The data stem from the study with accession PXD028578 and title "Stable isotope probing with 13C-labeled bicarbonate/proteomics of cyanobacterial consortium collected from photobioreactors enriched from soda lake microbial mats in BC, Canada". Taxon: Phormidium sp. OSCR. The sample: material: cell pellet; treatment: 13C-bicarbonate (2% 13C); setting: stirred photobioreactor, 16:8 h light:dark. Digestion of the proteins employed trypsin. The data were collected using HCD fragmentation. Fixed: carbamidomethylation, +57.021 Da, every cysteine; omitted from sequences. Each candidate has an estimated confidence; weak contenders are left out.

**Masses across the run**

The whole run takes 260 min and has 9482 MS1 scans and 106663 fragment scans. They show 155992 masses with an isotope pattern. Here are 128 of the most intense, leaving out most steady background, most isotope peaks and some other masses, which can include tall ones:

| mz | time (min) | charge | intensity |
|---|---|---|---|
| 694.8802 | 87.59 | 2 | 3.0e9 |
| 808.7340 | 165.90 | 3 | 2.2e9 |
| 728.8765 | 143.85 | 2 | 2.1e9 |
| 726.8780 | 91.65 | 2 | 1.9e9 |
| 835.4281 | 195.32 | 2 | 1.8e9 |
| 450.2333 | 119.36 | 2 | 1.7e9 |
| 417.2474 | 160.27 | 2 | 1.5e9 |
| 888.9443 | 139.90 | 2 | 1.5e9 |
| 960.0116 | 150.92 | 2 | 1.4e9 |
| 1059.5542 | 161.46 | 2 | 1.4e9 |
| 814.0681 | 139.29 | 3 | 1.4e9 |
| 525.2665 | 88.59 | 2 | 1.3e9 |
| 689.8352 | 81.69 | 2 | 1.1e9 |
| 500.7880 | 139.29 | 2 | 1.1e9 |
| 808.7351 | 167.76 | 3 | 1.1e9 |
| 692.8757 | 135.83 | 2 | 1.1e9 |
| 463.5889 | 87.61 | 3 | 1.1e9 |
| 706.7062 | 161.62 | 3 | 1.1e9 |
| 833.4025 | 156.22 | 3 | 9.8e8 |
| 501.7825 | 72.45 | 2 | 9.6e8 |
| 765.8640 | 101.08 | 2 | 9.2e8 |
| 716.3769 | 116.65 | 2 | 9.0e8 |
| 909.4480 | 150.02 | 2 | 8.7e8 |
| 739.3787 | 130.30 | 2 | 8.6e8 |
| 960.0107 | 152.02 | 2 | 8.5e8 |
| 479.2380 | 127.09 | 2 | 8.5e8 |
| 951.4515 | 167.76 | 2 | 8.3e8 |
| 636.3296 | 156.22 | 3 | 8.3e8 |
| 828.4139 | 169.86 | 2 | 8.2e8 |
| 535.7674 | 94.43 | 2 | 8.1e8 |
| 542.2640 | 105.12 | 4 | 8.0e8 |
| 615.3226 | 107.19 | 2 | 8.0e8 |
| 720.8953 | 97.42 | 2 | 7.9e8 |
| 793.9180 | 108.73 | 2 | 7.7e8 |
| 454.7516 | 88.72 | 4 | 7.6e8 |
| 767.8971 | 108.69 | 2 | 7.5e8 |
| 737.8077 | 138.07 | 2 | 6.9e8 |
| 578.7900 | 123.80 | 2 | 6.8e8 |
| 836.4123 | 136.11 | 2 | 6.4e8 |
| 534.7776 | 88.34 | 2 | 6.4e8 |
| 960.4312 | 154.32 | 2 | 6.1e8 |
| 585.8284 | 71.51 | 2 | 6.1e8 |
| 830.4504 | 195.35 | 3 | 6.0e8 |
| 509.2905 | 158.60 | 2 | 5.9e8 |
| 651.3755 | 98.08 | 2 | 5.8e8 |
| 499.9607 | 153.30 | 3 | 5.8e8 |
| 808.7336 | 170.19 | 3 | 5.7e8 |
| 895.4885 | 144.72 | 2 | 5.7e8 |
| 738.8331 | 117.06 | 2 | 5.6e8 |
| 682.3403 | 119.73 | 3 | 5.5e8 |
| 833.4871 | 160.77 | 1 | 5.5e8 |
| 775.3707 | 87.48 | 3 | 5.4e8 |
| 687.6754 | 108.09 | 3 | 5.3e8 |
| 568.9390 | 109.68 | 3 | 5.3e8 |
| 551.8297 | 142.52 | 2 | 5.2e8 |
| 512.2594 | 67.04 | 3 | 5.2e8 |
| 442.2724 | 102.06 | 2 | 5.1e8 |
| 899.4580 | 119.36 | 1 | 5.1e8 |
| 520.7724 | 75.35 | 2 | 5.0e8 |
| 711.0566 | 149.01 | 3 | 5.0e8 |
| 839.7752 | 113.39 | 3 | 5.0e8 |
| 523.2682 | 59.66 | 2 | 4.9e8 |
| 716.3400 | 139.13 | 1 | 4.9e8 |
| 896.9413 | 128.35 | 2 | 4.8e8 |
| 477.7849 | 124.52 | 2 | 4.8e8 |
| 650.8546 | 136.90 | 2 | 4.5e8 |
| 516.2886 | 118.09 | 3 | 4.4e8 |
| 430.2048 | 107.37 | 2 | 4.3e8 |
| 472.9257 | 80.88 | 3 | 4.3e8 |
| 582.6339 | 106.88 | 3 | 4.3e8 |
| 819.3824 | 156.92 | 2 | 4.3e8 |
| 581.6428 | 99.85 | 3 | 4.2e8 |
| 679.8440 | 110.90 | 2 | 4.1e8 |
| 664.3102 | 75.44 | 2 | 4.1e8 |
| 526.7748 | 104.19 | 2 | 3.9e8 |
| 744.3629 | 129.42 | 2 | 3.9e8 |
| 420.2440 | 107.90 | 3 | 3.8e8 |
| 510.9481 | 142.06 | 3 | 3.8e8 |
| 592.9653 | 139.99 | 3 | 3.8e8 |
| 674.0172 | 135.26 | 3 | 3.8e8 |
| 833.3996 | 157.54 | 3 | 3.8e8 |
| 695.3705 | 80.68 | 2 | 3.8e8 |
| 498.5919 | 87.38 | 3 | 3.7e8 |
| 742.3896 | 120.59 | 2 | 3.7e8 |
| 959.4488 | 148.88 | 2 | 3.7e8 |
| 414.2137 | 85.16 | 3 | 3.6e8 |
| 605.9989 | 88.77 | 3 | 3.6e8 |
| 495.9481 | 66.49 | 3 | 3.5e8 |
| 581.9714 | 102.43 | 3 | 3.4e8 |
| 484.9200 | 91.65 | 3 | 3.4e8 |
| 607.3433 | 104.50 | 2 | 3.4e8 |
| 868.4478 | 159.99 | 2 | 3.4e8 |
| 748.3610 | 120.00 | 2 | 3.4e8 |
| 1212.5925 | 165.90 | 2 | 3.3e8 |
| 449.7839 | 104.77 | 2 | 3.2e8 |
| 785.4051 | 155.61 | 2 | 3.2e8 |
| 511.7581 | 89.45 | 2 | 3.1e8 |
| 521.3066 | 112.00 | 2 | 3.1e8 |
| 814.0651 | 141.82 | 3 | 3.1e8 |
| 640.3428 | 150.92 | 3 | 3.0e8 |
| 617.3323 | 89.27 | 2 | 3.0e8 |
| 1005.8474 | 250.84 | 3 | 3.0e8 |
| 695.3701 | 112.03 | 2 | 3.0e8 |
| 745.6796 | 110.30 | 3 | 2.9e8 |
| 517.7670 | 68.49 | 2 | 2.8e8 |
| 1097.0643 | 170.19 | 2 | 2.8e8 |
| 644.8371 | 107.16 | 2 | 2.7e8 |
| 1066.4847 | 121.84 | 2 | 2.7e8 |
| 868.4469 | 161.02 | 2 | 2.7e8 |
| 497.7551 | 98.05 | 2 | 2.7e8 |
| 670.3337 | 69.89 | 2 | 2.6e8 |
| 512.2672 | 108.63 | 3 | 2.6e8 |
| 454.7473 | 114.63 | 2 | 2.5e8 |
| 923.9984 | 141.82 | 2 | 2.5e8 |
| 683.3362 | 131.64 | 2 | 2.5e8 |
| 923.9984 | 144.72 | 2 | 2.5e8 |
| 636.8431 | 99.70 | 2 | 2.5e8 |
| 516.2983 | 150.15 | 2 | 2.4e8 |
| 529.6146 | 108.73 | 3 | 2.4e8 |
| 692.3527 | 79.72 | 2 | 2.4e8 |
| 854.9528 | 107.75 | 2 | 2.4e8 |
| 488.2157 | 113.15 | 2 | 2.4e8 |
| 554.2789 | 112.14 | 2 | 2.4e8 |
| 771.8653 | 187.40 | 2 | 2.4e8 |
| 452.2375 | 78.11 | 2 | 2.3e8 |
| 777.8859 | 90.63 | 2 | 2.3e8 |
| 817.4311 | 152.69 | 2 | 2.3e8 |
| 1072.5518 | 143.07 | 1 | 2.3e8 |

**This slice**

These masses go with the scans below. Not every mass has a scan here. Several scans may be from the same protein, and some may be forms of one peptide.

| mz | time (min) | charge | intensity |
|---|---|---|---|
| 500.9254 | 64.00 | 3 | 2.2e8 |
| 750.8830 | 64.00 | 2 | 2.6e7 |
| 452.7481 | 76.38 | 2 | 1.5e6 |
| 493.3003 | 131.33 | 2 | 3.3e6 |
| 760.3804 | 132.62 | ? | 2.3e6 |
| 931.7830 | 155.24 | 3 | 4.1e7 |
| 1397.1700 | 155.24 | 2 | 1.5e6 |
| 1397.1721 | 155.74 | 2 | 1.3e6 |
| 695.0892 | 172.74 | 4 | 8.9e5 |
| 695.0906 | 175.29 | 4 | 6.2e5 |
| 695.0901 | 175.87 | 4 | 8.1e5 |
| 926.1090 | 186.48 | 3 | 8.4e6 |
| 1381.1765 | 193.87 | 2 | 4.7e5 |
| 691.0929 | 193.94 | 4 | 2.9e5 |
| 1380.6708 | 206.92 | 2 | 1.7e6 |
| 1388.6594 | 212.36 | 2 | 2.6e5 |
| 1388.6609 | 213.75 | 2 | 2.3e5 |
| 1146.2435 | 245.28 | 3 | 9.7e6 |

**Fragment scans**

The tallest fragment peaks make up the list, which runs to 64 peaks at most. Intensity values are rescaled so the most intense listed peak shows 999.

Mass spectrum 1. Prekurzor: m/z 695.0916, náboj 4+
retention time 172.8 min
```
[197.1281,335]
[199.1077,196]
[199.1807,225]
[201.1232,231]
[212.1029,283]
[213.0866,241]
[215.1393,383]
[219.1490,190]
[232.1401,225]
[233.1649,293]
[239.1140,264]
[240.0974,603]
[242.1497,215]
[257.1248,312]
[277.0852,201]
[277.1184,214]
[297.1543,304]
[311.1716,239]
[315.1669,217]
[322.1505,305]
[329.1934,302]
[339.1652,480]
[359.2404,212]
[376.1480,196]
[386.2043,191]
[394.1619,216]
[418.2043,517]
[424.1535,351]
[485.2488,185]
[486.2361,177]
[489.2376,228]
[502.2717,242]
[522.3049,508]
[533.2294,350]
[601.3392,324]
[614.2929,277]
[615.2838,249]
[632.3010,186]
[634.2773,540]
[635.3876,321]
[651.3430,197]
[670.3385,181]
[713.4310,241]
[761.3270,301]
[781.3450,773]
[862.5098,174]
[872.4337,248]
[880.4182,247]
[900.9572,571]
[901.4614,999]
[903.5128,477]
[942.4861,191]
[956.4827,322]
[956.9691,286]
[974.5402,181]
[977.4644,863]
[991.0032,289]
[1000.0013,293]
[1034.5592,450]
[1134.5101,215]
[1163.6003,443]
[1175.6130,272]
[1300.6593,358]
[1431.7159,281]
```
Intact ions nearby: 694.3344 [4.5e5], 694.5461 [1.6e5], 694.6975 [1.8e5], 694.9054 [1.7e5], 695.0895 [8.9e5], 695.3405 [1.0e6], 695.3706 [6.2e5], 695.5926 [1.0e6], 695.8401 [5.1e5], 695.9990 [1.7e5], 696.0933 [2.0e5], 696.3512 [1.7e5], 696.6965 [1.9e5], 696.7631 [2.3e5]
Assigned peaks:
359.2404: y3
522.3049: y4
635.3876: y5
862.5098: y7
1034.5592: y9
1163.6003: y10
1300.6593: y11
1431.7159: y12
872.4337: y16 2+
900.9572: y17 2+
1000.0013: y19 2+
257.1248: b2
632.3010: b5
942.4861: y18-H2O 2+
991.0032: y19-H2O 2+
239.1140: b2-H2O
240.0974: b2-NH3
339.1652: b3-NH3
485.2488: b4-H2O
486.2361: b4-NH3
614.2929: b5-H2O
615.2838: b5-NH3
761.3270: b6-H2O
424.1535: int. FEM(ox)
901.4614: y17 2+ 13C
Best match: QQVFEM(ox)PTGGAAIMHEGDNLLYLAR
Confidence in the match: 99%

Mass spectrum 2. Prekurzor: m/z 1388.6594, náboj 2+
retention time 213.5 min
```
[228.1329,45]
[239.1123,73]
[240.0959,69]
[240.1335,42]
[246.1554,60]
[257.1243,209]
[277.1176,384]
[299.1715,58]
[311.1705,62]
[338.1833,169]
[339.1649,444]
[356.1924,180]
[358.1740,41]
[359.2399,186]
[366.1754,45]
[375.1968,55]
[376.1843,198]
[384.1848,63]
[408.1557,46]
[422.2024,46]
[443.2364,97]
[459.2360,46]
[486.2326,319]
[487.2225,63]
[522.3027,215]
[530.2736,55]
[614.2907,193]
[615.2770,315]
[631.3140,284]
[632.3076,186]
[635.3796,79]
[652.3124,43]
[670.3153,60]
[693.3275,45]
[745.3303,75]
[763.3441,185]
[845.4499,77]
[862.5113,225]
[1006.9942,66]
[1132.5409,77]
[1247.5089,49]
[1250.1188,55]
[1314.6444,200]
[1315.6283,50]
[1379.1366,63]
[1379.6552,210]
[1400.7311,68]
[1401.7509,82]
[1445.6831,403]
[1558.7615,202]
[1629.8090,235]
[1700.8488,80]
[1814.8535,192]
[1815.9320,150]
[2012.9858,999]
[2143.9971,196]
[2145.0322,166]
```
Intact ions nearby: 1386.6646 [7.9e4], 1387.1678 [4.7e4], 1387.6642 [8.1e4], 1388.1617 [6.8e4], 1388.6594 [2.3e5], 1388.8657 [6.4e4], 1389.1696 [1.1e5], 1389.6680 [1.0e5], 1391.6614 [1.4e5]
Compared with scan 1, the neutral mass is about 1.03 Da lighter. The peaks in common include scan 1's y3, y4, y5 and y7.
Assigned peaks:
246.1554: y2
359.2399: y3
522.3027: y4
635.3796: y5
862.5113: y7
240.0959: b2
339.1649: b3
486.2326: b4
615.2770: b5
2143.9971: y20-H2O
2145.0322: y20-NH3
311.1705: a3
1379.6552: precursor-H2O 2+
257.1243: int. GGAA
358.1740: int. VFE-H2O
376.1843: int. VFE
384.1848: int. PTGGA
Best match: (pyro)-QQVFEM(ox)PTGGAAIM(ox)HEGDNLLYLAR
Confidence in the match: 90%

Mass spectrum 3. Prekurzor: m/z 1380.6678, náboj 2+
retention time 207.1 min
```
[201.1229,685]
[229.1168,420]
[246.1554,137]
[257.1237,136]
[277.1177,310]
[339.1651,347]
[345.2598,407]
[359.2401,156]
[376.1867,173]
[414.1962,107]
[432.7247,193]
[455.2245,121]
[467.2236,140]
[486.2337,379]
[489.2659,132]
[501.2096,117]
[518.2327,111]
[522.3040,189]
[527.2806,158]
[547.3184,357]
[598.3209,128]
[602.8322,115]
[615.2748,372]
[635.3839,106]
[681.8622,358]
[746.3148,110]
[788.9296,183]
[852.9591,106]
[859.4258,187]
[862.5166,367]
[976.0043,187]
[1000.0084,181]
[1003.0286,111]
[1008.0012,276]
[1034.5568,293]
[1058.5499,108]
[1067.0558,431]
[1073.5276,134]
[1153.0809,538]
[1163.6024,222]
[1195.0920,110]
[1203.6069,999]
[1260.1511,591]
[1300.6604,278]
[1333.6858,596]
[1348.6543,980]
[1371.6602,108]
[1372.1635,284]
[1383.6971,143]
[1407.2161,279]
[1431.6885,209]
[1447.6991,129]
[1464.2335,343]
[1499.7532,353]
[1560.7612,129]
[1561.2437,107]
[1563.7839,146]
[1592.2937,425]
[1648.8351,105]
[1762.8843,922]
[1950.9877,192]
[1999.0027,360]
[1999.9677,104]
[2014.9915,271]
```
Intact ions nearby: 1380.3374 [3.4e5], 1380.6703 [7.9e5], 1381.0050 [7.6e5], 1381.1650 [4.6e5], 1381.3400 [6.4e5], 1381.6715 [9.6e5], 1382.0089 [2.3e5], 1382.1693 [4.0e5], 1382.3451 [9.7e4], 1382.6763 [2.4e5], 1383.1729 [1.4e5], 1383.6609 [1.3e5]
Relative to scan 2, this peptide measures about 15.98 Da lighter. Shared peaks include scan 2's b3, b4, b5, y2, y3, y4, y5 and y7.
Assigned peaks:
246.1554: y2
359.2401: y3
522.3040: y4
635.3839: y5
862.5166: y7
1034.5568: y9
1163.6024: y10
1300.6604: y11
1447.6991: y12
1560.7612: y13
2014.9915: y19
1008.0012: y19 2+
1073.5276: y20 2+
339.1651: b3
486.2337: b4
615.2748: b5
746.3148: b6
1383.6971: y12-CH4SO
1950.9877: y19-CH4SO
976.0043: y19-CH4SO 2+
1348.6543: precursor-CH4SO 2+
1371.6602: precursor-H2O 2+
257.1237: int. GGAA
376.1867: int. VFE
455.2245: int. PTGGAA
1372.1635: precursor-H2O 2+ 13C
Best match: (pyro)-QQVFEMPTGGAAIM(ox)HEGDNLLYLAR
Confidence in the match: 90%

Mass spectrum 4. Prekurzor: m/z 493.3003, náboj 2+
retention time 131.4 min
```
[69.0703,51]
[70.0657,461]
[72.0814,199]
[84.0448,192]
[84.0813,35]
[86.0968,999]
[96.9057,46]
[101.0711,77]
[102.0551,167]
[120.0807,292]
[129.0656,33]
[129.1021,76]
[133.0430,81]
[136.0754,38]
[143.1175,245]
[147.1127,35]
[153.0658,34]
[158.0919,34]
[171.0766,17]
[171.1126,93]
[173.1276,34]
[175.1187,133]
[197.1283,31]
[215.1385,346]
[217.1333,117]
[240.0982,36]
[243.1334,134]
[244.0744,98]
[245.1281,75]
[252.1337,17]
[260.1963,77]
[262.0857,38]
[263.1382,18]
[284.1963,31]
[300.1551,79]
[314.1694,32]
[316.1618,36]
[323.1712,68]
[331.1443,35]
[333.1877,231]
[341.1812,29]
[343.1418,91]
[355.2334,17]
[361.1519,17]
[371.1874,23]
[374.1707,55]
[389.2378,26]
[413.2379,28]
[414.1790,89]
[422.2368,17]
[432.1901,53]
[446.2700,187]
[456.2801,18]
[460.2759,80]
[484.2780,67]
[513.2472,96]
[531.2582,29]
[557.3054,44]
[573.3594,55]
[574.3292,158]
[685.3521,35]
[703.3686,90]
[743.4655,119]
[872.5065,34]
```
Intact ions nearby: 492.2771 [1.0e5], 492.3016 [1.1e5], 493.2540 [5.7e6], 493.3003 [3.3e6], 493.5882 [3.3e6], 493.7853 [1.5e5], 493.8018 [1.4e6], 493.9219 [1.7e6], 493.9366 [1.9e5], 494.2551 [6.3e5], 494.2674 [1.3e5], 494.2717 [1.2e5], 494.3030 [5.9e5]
Assigned peaks:
147.1127: y1
260.1963: y2
389.2378: y3
460.2759: y4
573.3594: y5
743.4655: y7
872.5065: y8
243.1334: b2
300.1551: b3
413.2379: b4
129.1021: y1-H2O
215.1385: a2
284.1963: int. GLI
314.1694: int. IAE
355.2334: int. GLIA
84.0448: Imm-E-H2O
84.0813: Imm-K-NH3
86.0968: Imm-L/I
102.0551: Imm-E
Best match: IEGLIAELK
Confidence in the match: 99%

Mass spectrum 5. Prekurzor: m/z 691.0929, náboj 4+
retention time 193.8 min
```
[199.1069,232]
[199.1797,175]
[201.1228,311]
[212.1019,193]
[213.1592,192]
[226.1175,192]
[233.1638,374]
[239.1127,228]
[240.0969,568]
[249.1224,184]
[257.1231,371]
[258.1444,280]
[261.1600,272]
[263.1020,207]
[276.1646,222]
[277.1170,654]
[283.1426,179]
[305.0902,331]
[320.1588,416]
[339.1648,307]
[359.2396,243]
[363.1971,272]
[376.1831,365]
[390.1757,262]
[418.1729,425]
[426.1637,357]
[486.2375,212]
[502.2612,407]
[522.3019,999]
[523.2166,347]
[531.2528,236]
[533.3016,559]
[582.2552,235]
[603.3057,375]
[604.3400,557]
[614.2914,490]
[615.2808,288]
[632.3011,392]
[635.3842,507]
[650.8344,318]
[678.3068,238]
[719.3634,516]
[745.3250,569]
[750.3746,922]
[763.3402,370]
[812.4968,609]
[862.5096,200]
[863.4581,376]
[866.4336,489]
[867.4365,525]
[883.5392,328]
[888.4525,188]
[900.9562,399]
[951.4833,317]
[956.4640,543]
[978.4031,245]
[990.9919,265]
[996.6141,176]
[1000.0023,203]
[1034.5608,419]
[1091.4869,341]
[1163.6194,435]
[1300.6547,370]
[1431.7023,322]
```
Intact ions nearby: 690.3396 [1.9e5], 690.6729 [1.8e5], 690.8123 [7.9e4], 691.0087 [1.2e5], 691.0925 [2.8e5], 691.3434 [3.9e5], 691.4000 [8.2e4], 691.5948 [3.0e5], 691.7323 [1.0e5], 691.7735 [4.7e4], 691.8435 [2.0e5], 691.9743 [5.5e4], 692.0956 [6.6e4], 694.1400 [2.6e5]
Against scan 1, the neutral mass is about 15.99 Da lighter. The peaks in common include that scan's y4, y5, y7, y9, y11, y12, y17 2+ and y19 2+.
Assigned peaks:
359.2396: y3
522.3019: y4
635.3842: y5
862.5096: y7
1034.5608: y9
1300.6547: y11
650.8344: y11 2+
1431.7023: y12
900.9562: y17 2+
951.4833: y18 2+
1000.0023: y19 2+
257.1231: b2
632.3011: b5
763.3402: b6
990.9919: y19-H2O 2+
239.1127: b2-H2O
240.0969: b2-NH3
339.1648: b3-NH3
486.2375: b4-NH3
614.2914: b5-H2O
615.2808: b5-NH3
745.3250: b6-H2O
376.1831: int. VFE
Best match: QQVFEMPTGGAAIMHEGDNLLYLAR
Confidence in the match: 99%

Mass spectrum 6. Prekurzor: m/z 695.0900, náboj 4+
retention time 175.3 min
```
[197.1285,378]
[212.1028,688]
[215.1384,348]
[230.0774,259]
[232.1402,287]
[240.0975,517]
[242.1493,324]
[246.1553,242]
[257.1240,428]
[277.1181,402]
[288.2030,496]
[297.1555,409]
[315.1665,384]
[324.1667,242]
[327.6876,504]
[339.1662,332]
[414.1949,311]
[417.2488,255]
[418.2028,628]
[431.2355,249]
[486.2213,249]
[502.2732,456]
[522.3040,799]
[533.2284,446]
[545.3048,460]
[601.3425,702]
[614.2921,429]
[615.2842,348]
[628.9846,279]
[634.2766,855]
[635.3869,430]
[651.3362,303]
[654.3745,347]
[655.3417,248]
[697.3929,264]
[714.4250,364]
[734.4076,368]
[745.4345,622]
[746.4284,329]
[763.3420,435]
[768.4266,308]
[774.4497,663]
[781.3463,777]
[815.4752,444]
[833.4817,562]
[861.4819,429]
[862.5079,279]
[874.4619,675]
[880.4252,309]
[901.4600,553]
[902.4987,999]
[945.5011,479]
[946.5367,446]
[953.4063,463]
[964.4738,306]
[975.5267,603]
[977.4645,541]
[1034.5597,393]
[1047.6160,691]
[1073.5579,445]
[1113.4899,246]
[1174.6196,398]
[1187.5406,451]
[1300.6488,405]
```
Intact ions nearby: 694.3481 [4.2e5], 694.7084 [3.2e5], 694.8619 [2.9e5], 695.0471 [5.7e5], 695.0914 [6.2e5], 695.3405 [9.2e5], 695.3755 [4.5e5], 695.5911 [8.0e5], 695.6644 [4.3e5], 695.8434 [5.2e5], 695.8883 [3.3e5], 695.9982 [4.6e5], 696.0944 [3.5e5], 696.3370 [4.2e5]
Same precursor as scan 1, but 3 min later. A modification may sit on another residue here, which would move the fragments between the two sites. Shared peaks include scan 1's b2, y4, y5, y7, y9 and y11.
Assigned peaks:
246.1553: y2
522.3040: y4
635.3869: y5
862.5079: y7
1034.5597: y9
1300.6488: y11
257.1240: b2
763.3420: b6
240.0975: b2-NH3
339.1662: b3-NH3
614.2921: b5-H2O
Best match: QQVFEMPTGGAAIM(ox)HEGDNLLYLAR
Confidence in the match: 85%
Next best: none of these (15%)

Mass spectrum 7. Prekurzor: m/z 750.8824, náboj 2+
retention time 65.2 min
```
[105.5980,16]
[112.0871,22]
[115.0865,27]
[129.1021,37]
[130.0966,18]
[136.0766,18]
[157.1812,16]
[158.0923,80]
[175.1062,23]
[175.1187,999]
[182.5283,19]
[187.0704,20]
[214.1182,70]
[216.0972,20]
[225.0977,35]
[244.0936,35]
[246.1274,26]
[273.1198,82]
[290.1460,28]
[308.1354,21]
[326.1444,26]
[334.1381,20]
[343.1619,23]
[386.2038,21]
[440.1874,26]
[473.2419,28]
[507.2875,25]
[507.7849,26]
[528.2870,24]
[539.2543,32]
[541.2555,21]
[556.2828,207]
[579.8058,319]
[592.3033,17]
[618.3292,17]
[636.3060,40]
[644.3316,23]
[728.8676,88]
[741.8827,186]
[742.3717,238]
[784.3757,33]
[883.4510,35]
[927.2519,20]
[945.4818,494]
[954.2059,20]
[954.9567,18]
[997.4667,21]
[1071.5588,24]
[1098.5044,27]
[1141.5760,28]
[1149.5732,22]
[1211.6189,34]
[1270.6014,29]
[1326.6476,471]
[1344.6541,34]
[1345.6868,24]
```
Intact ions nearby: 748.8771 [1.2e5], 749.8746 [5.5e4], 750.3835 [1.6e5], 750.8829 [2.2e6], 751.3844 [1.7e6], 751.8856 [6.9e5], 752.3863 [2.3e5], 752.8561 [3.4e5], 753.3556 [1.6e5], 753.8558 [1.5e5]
Assigned peaks:
175.1187: y1
290.1460: y2
945.4818: y8
473.2419: y8 2+
579.8058: y10 2+
644.3316: y11 2+
214.1182: b2
343.1619: b3
556.2828: b5
784.3757: b7
883.4510: b8
1211.6189: b11
1326.6476: b12
158.0923: y1-NH3
273.1198: y2-NH3
386.2038: y3-NH3
1141.5760: y10-NH3
539.2543: b5-NH3
636.3060: b6-NH3
541.2555: b10-NH3 2+
528.2870: a5
741.8827: precursor-H2O 2+
742.3717: precursor-NH3 2+
187.0704: int. EG
216.0972: int. NT
244.0936: int. NE
112.0871: Imm-R-NH3
Best match: VNEGRPMVNTIDR
Confidence in the match: 99%

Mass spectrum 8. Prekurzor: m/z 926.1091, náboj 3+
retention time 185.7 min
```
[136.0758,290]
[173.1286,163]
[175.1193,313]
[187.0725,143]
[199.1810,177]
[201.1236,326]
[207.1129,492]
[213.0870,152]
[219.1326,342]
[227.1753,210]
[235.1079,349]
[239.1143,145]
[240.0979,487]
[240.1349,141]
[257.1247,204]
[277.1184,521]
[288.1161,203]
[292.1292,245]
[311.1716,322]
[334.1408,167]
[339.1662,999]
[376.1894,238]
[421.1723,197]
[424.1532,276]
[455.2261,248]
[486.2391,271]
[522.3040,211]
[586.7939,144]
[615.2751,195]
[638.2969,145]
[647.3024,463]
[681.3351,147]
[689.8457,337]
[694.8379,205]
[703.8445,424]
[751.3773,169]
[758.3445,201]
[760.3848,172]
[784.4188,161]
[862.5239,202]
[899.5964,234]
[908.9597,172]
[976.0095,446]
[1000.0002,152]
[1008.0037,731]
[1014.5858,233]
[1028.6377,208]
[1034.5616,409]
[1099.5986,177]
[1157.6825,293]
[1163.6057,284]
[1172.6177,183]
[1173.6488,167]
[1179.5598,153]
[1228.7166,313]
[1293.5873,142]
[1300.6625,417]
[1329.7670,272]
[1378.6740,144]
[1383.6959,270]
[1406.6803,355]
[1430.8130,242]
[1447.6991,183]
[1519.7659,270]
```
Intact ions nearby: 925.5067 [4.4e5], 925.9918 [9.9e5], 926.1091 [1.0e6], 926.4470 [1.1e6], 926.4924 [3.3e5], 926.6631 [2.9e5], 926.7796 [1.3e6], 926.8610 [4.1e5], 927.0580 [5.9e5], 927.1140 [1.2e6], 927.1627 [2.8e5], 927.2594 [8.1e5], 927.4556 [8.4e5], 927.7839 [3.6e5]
Same neutral mass as scan 2, in a different charge state, but 28 min earlier. The peaks in common include that scan's b2, b3, b4, b5 and y4.
Assigned peaks:
175.1193: y1
522.3040: y4
1034.5616: y9
1163.6057: y10
1300.6625: y11
1447.6991: y12
908.9597: y17 2+
1008.0037: y19 2+
240.0979: b2
339.1662: b3
486.2391: b4
615.2751: b5
1383.6959: y12-CH4SO
976.0095: y19-CH4SO 2+
311.1716: a3
257.1247: int. GGAA
376.1894: int. VFE
424.1532: int. FEM(ox)
455.2261: int. PTGGAA
136.0758: Imm-Y
Best match: (pyro)-QQVFEM(ox)PTGGAAIM(ox)HEGDNLLYLAR
Confidence in the match: 99%

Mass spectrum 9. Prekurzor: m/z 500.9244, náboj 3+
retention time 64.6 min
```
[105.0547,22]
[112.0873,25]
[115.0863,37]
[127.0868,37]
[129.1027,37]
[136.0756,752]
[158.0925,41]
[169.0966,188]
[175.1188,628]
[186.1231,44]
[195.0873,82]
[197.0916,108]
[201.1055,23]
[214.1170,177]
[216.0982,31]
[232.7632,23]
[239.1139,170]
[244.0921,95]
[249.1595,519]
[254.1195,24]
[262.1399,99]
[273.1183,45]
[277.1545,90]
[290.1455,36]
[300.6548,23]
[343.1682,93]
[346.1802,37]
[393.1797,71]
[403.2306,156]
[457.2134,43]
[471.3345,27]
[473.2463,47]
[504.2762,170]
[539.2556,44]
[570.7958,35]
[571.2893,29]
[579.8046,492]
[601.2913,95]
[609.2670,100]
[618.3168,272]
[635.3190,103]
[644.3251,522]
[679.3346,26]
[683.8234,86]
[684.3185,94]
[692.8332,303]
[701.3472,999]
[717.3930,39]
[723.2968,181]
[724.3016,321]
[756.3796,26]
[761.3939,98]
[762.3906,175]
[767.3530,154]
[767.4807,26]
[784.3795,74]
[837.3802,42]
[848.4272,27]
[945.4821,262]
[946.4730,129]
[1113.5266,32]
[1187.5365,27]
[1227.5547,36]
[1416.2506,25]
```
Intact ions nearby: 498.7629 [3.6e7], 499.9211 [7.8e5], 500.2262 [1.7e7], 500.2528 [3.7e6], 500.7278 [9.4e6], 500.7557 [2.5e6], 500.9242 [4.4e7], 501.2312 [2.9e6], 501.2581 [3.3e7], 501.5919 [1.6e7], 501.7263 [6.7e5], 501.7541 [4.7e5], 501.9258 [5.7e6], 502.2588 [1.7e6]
The same neutral mass as scan 7, at another charge. Shared peaks include scan 7's b2, b7, y1, y2, y8, y8 2+, y10 2+ and y11 2+.
Assigned peaks:
175.1188: y1
290.1455: y2
403.2306: y3
504.2762: y4
618.3168: y5
717.3930: y6
848.4272: y7
945.4821: y8
473.2463: y8 2+
579.8046: y10 2+
644.3251: y11 2+
701.3472: y12 2+
214.1170: b2
784.3795: b7
158.0925: y1-NH3
273.1183: y2-NH3
601.2913: y5-NH3
300.6548: y5-H2O 2+
570.7958: y10-H2O 2+
571.2893: y10-NH3 2+
692.8332: y12-NH3 2+
197.0916: b2-NH3
539.2556: b5-NH3
635.3190: b6-H2O
767.3530: b7-NH3
186.1231: a2
756.3796: a7
216.0982: int. NT
244.0921: int. NE
457.2134: int. NEGR
112.0873: Imm-R-NH3
Best match: VNEGRPMVNTIDR
Confidence in the match: 99%

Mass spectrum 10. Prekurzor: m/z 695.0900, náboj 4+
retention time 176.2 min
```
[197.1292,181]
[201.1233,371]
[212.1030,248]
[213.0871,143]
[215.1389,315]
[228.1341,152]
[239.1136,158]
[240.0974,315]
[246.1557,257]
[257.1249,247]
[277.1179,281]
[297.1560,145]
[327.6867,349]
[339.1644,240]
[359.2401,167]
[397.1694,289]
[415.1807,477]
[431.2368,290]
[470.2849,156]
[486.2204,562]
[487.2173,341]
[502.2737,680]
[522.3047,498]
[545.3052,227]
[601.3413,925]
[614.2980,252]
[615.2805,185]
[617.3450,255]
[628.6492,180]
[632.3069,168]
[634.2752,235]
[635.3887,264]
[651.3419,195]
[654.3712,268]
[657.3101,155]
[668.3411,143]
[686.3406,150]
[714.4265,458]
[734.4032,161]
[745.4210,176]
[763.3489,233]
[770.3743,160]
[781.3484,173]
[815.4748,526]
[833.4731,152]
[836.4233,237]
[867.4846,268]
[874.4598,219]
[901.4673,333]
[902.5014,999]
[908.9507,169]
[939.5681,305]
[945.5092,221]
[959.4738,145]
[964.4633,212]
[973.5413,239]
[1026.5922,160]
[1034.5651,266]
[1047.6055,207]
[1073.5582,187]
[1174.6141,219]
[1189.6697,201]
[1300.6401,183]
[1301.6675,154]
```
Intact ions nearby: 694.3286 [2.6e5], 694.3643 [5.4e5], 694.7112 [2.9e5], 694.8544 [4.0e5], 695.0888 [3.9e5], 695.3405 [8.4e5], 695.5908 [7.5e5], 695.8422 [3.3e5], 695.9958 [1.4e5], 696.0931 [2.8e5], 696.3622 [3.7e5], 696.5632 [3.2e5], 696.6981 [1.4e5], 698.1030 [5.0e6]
The same precursor as scan 6. The peaks in common include scan 6's b2, b6, y2, y4, y5 and y9.
Assigned peaks:
246.1557: y2
359.2401: y3
522.3047: y4
635.3887: y5
1034.5651: y9
908.9507: y17 2+
959.4738: y18 2+
257.1249: b2
632.3069: b5
763.3489: b6
239.1136: b2-H2O
240.0974: b2-NH3
339.1644: b3-NH3
614.2980: b5-H2O
615.2805: b5-NH3
Best match: QQVFEMPTGGAAIM(ox)HEGDNLLYLAR
Confidence in the match: 90%

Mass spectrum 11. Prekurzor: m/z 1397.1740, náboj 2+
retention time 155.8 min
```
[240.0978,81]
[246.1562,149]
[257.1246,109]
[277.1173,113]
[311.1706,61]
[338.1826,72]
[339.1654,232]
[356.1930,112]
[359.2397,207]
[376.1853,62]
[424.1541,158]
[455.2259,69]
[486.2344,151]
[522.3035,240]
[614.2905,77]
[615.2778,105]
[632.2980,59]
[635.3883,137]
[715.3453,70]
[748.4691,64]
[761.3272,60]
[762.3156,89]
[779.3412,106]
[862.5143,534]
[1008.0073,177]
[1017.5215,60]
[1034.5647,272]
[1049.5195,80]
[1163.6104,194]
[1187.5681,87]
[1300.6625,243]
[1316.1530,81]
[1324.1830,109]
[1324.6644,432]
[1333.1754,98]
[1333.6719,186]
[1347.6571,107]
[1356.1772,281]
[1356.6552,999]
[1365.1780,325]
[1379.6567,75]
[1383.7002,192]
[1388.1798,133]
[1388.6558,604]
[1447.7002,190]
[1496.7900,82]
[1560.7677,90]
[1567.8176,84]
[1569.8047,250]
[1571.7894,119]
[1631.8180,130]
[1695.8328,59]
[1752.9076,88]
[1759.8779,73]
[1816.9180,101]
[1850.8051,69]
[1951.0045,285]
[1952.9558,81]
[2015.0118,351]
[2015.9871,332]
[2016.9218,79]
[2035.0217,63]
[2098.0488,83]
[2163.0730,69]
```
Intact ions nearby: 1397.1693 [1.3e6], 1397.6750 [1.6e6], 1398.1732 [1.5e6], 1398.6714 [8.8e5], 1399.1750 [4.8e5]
Against scan 1, the neutral mass is about 16.00 Da heavier. Recurring here: scan 1's b5, y3, y4, y5, y7, y9, y10 and y11. Moved by the same mass, divided by the ion's charge: that scan's y12 to 1447.7002, y19 2+ to 1008.0073.
Assigned peaks:
246.1562: y2
359.2397: y3
522.3035: y4
635.3883: y5
748.4691: y6
862.5143: y7
1034.5647: y9
1163.6104: y10
1300.6625: y11
1447.7002: y12
1560.7677: y13
1631.8180: y14
1759.8779: y16
1816.9180: y17
2015.0118: y19
1008.0073: y19 2+
257.1246: b2
356.1930: b3
632.2980: b5
779.3412: b6
1383.7002: y12-CH4SO
715.3453: y12-H2O 2+
1496.7900: y13-CH4SO
1567.8176: y14-CH4SO
1752.9076: y17-CH4SO
1951.0045: y19-CH4SO
2098.0488: y20-CH4SO
240.0978: b2-NH3
338.1826: b3-H2O
339.1654: b3-NH3
486.2344: b4-NH3
614.2905: b5-H2O
615.2778: b5-NH3
761.3272: b6-H2O
762.3156: b6-NH3
1365.1780: precursor-CH4SO 2+
1388.1798: precursor-H2O 2+
1388.6558: precursor-NH3 2+
277.1173: int. FE
376.1853: int. VFE
424.1541: int. FEM(ox)
455.2259: int. PTGGAA
Best match: QQVFEM(ox)PTGGAAIM(ox)HEGDNLLYLAR
Confidence in the match: 99%

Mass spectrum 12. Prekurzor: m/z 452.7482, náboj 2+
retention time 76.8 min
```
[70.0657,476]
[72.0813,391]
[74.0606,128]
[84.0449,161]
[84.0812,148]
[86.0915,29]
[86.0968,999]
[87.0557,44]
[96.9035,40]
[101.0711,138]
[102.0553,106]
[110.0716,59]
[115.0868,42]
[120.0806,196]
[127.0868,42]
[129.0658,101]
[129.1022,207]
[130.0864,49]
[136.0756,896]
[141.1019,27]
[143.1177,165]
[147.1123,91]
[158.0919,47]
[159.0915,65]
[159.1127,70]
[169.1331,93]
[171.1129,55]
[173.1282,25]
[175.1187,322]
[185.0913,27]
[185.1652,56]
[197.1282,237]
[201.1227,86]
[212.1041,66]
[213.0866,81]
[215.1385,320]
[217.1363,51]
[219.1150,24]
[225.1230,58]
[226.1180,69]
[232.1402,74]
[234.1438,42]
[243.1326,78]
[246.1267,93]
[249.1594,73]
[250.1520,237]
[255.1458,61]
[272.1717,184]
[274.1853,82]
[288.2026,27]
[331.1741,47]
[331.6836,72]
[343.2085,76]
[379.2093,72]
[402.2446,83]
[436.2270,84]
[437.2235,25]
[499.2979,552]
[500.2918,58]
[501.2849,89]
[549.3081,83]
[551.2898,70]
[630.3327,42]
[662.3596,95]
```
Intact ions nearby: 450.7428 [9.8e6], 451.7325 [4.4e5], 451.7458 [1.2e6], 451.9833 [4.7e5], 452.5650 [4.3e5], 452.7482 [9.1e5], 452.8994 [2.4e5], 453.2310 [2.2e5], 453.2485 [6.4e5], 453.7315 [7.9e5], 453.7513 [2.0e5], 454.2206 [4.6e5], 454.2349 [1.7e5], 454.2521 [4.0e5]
Assigned peaks:
175.1187: y1
274.1853: y2
402.2446: y3
499.2979: y4
250.1520: y4 2+
662.3596: y5
331.6836: y5 2+
243.1326: b2
158.0919: y1-NH3
225.1230: b2-H2O
102.0553: a1
215.1385: a2
226.1180: int. PQ
70.0657: Imm-P
72.0813: Imm-V
84.0449: Imm-E-H2O
86.0968: Imm-L/I
101.0711: Imm-Q
136.0756: Imm-Y
Best match: EIYPQVR
Confidence in the match: 90%

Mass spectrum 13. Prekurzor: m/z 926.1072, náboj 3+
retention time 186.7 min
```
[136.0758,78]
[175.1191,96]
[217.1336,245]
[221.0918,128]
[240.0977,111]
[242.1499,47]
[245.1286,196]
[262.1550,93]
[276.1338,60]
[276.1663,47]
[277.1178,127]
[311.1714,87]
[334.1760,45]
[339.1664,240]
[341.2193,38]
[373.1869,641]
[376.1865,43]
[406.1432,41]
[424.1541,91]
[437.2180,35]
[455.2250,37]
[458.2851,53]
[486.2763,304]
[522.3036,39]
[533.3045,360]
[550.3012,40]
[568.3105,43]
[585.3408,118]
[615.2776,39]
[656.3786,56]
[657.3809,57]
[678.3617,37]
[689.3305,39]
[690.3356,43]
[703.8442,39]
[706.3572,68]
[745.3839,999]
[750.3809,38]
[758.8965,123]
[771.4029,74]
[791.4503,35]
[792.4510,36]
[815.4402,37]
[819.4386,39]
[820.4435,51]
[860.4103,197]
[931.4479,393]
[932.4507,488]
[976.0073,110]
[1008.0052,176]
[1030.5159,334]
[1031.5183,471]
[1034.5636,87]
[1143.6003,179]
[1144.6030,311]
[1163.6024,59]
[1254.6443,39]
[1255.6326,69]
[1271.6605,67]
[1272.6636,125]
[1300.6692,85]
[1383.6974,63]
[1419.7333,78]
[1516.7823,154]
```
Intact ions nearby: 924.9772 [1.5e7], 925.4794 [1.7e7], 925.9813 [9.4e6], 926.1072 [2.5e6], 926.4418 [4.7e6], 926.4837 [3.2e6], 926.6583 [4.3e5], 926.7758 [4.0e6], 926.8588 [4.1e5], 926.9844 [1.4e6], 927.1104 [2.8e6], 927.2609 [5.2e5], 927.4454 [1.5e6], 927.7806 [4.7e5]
Same neutral mass as scan 2, at another charge, but 27 min earlier. Recurring here: that scan's b2, b3, b5 and y4.
Assigned peaks:
175.1191: y1
522.3036: y4
1034.5636: y9
1163.6024: y10
1300.6692: y11
1008.0052: y19 2+
240.0977: b2
339.1664: b3
615.2776: b5
1383.6974: y12-CH4SO
976.0073: y19-CH4SO 2+
311.1714: a3
136.0758: Imm-Y
Best match: (pyro)-QQVFEM(ox)PTGGAAIM(ox)HEGDNLLYLAR
Confidence in the match: 90%
Probable co-eluting peptide: YGLPFQLVADPDGTVTR, 2+, precursor 924.98. Ions: b2 221.0918, y2 276.1663, b3 334.1760, y5 533.3045, b6 706.3572, y7 745.3839, b7 819.4386, y8 860.4103, y9 931.4479, y10 1030.5159, y11 1143.6003, y12 1271.6605

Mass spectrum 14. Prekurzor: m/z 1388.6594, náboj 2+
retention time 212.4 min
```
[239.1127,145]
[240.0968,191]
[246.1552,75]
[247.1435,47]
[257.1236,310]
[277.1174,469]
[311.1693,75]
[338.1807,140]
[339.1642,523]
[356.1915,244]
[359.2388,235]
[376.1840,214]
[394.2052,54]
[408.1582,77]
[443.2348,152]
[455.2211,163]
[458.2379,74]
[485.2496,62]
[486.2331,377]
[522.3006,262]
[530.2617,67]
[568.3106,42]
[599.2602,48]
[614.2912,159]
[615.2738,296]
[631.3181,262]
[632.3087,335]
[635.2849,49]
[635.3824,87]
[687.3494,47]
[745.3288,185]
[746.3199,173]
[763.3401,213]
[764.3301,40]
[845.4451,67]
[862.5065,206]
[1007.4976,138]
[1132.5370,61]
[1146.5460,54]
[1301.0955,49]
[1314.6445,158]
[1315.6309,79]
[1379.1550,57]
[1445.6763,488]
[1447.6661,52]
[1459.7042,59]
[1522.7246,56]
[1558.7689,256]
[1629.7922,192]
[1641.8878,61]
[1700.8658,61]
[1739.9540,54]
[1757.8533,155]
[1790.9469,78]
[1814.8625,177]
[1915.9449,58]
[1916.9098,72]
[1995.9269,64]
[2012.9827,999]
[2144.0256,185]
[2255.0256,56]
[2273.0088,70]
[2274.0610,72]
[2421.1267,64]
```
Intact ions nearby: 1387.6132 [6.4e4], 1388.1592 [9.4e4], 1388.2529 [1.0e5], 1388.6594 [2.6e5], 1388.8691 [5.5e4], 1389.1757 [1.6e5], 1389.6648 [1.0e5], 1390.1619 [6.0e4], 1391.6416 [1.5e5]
The same precursor as scan 2. Shared peaks include scan 2's b3, b4, b5, y2, y3, y4, y5 and y7.
Assigned peaks:
246.1552: y2
359.2388: y3
522.3006: y4
635.3824: y5
862.5065: y7
240.0968: b2
339.1642: b3
486.2331: b4
615.2738: b5
2144.0256: y20-H2O
2274.0610: y21-NH3
2421.1267: y22-NH3
311.1693: a3
458.2379: a4
257.1236: int. GGAA
376.1840: int. VFE
455.2211: int. PTGGAA
Best match: (pyro)-QQVFEM(ox)PTGGAAIM(ox)HEGDNLLYLAR
Confidence in the match: 65%
Next best: (pyro)-QQVFEMPTGGAAIM(ox)H(ox)EGDNLLYLAR (25%)
Localization is not certain.

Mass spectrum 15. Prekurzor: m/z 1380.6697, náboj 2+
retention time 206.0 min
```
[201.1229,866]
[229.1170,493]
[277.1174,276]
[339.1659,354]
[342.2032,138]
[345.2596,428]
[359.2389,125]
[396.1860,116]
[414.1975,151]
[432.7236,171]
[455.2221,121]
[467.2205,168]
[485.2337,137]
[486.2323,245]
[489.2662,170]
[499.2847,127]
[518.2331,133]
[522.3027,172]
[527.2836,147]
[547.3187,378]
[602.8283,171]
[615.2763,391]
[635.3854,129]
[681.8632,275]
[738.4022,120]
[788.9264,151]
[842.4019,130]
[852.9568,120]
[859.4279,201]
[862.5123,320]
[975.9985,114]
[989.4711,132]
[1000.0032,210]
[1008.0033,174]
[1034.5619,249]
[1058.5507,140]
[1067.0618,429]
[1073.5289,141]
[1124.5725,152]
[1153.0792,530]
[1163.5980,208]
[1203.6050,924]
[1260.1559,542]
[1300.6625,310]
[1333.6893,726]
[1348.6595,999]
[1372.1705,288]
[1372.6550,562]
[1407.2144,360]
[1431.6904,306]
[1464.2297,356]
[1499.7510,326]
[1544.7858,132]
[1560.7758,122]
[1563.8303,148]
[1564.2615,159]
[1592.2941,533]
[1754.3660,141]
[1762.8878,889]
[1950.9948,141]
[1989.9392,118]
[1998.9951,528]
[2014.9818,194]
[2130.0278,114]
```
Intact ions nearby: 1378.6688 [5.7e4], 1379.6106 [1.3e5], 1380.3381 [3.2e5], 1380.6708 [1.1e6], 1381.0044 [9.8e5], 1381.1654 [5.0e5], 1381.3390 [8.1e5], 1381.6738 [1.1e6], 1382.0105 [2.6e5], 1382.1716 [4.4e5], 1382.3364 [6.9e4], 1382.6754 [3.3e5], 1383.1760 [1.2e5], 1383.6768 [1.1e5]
Same precursor as scan 3. A modification may sit on another residue here, which would move the fragments between the two sites. Shared peaks include that scan's y3, y4, y5, y7, y9, y10, y11 and y20 2+.
Assigned peaks:
359.2389: y3
522.3027: y4
635.3854: y5
862.5123: y7
1034.5619: y9
1163.5980: y10
1300.6625: y11
1431.6904: y12
1544.7858: y13
1998.9951: y19
1000.0032: y19 2+
1073.5289: y20 2+
339.1659: b3
486.2323: b4
615.2763: b5
1348.6595: precursor-CH4SO 2+
455.2221: int. PTGGAA
Best match: (pyro)-QQVFEM(ox)PTGGAAIMHEGDNLLYLAR
Confidence in the match: 85%
Next best: none of these (15%)

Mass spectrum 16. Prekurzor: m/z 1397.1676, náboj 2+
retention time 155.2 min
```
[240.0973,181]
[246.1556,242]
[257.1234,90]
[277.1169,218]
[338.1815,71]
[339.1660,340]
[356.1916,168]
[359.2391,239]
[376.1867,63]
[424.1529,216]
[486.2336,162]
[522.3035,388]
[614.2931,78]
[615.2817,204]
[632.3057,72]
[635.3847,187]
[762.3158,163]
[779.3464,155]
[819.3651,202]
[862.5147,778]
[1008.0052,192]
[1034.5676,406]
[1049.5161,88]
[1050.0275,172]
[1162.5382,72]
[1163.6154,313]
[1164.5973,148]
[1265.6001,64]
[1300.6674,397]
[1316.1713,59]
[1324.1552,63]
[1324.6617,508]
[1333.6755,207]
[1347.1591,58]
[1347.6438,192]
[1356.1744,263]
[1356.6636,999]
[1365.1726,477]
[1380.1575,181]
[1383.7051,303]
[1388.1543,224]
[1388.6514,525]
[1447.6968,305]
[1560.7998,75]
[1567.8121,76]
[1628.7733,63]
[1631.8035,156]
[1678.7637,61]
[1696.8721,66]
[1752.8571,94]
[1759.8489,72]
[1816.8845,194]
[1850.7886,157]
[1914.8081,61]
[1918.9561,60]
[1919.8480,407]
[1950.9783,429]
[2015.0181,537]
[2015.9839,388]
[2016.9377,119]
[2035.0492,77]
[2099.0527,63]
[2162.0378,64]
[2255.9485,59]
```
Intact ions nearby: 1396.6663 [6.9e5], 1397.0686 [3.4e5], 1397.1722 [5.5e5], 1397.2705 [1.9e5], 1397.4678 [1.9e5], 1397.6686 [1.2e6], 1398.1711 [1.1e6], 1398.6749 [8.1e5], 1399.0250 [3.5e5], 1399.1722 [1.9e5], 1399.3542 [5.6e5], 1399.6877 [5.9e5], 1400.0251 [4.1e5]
The same precursor as scan 11. The peaks in common include scan 11's y11, y12, y13, y14, y16, y17, y19 and y19 2+.
Assigned peaks:
246.1556: y2
359.2391: y3
522.3035: y4
635.3847: y5
862.5147: y7
1034.5676: y9
1163.6154: y10
1300.6674: y11
1447.6968: y12
1560.7998: y13
1631.8035: y14
1759.8489: y16
1816.8845: y17
2015.0181: y19
1008.0052: y19 2+
2162.0378: y20
257.1234: b2
356.1916: b3
632.3057: b5
779.3464: b6
1162.5382: b11
1383.7051: y12-CH4SO
1324.1552: y24-H2O 2+
240.0973: b2-NH3
338.1815: b3-H2O
339.1660: b3-NH3
486.2336: b4-NH3
614.2931: b5-H2O
615.2817: b5-NH3
762.3158: b6-NH3
1914.8081: b18-NH3
1265.6001: b23-H2O 2+
1365.1726: precursor-CH4SO 2+
1388.1543: precursor-H2O 2+
1388.6514: precursor-NH3 2+
277.1169: int. FE
376.1867: int. VFE
424.1529: int. FEM(ox)
Best match: QQVFEM(ox)PTGGAAIM(ox)HEGDNLLYLAR
Confidence in the match: 99%

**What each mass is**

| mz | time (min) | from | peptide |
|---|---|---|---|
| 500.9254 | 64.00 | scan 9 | VNEGRPMVNTIDR |
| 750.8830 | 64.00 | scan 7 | VNEGRPMVNTIDR |
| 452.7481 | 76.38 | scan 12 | EIYPQVR |
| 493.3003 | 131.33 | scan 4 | IEGLIAELK |
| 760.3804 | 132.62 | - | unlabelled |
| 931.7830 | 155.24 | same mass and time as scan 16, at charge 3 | QQVFEM(ox)PTGGAAIM(ox)HEGDNLLYLAR |
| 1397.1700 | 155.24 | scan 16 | QQVFEM(ox)PTGGAAIM(ox)HEGDNLLYLAR |
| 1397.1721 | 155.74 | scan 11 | QQVFEM(ox)PTGGAAIM(ox)HEGDNLLYLAR |
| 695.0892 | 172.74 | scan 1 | QQVFEM(ox)PTGGAAIMHEGDNLLYLAR |
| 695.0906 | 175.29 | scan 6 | QQVFEMPTGGAAIM(ox)HEGDNLLYLAR |
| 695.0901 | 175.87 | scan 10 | QQVFEMPTGGAAIM(ox)HEGDNLLYLAR |
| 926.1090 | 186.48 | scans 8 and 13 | (pyro)-QQVFEM(ox)PTGGAAIM(ox)HEGDNLLYLAR |
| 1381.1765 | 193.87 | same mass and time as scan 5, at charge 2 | QQVFEMPTGGAAIMHEGDNLLYLAR |
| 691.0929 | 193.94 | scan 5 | QQVFEMPTGGAAIMHEGDNLLYLAR |
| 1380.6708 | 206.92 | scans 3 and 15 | (pyro)-QQVFEMPTGGAAIM(ox)HEGDNLLYLAR |
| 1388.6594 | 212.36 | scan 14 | (pyro)-QQVFEM(ox)PTGGAAIM(ox)HEGDNLLYLAR (site uncertain) |
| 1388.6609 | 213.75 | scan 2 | (pyro)-QQVFEM(ox)PTGGAAIM(ox)HEGDNLLYLAR |
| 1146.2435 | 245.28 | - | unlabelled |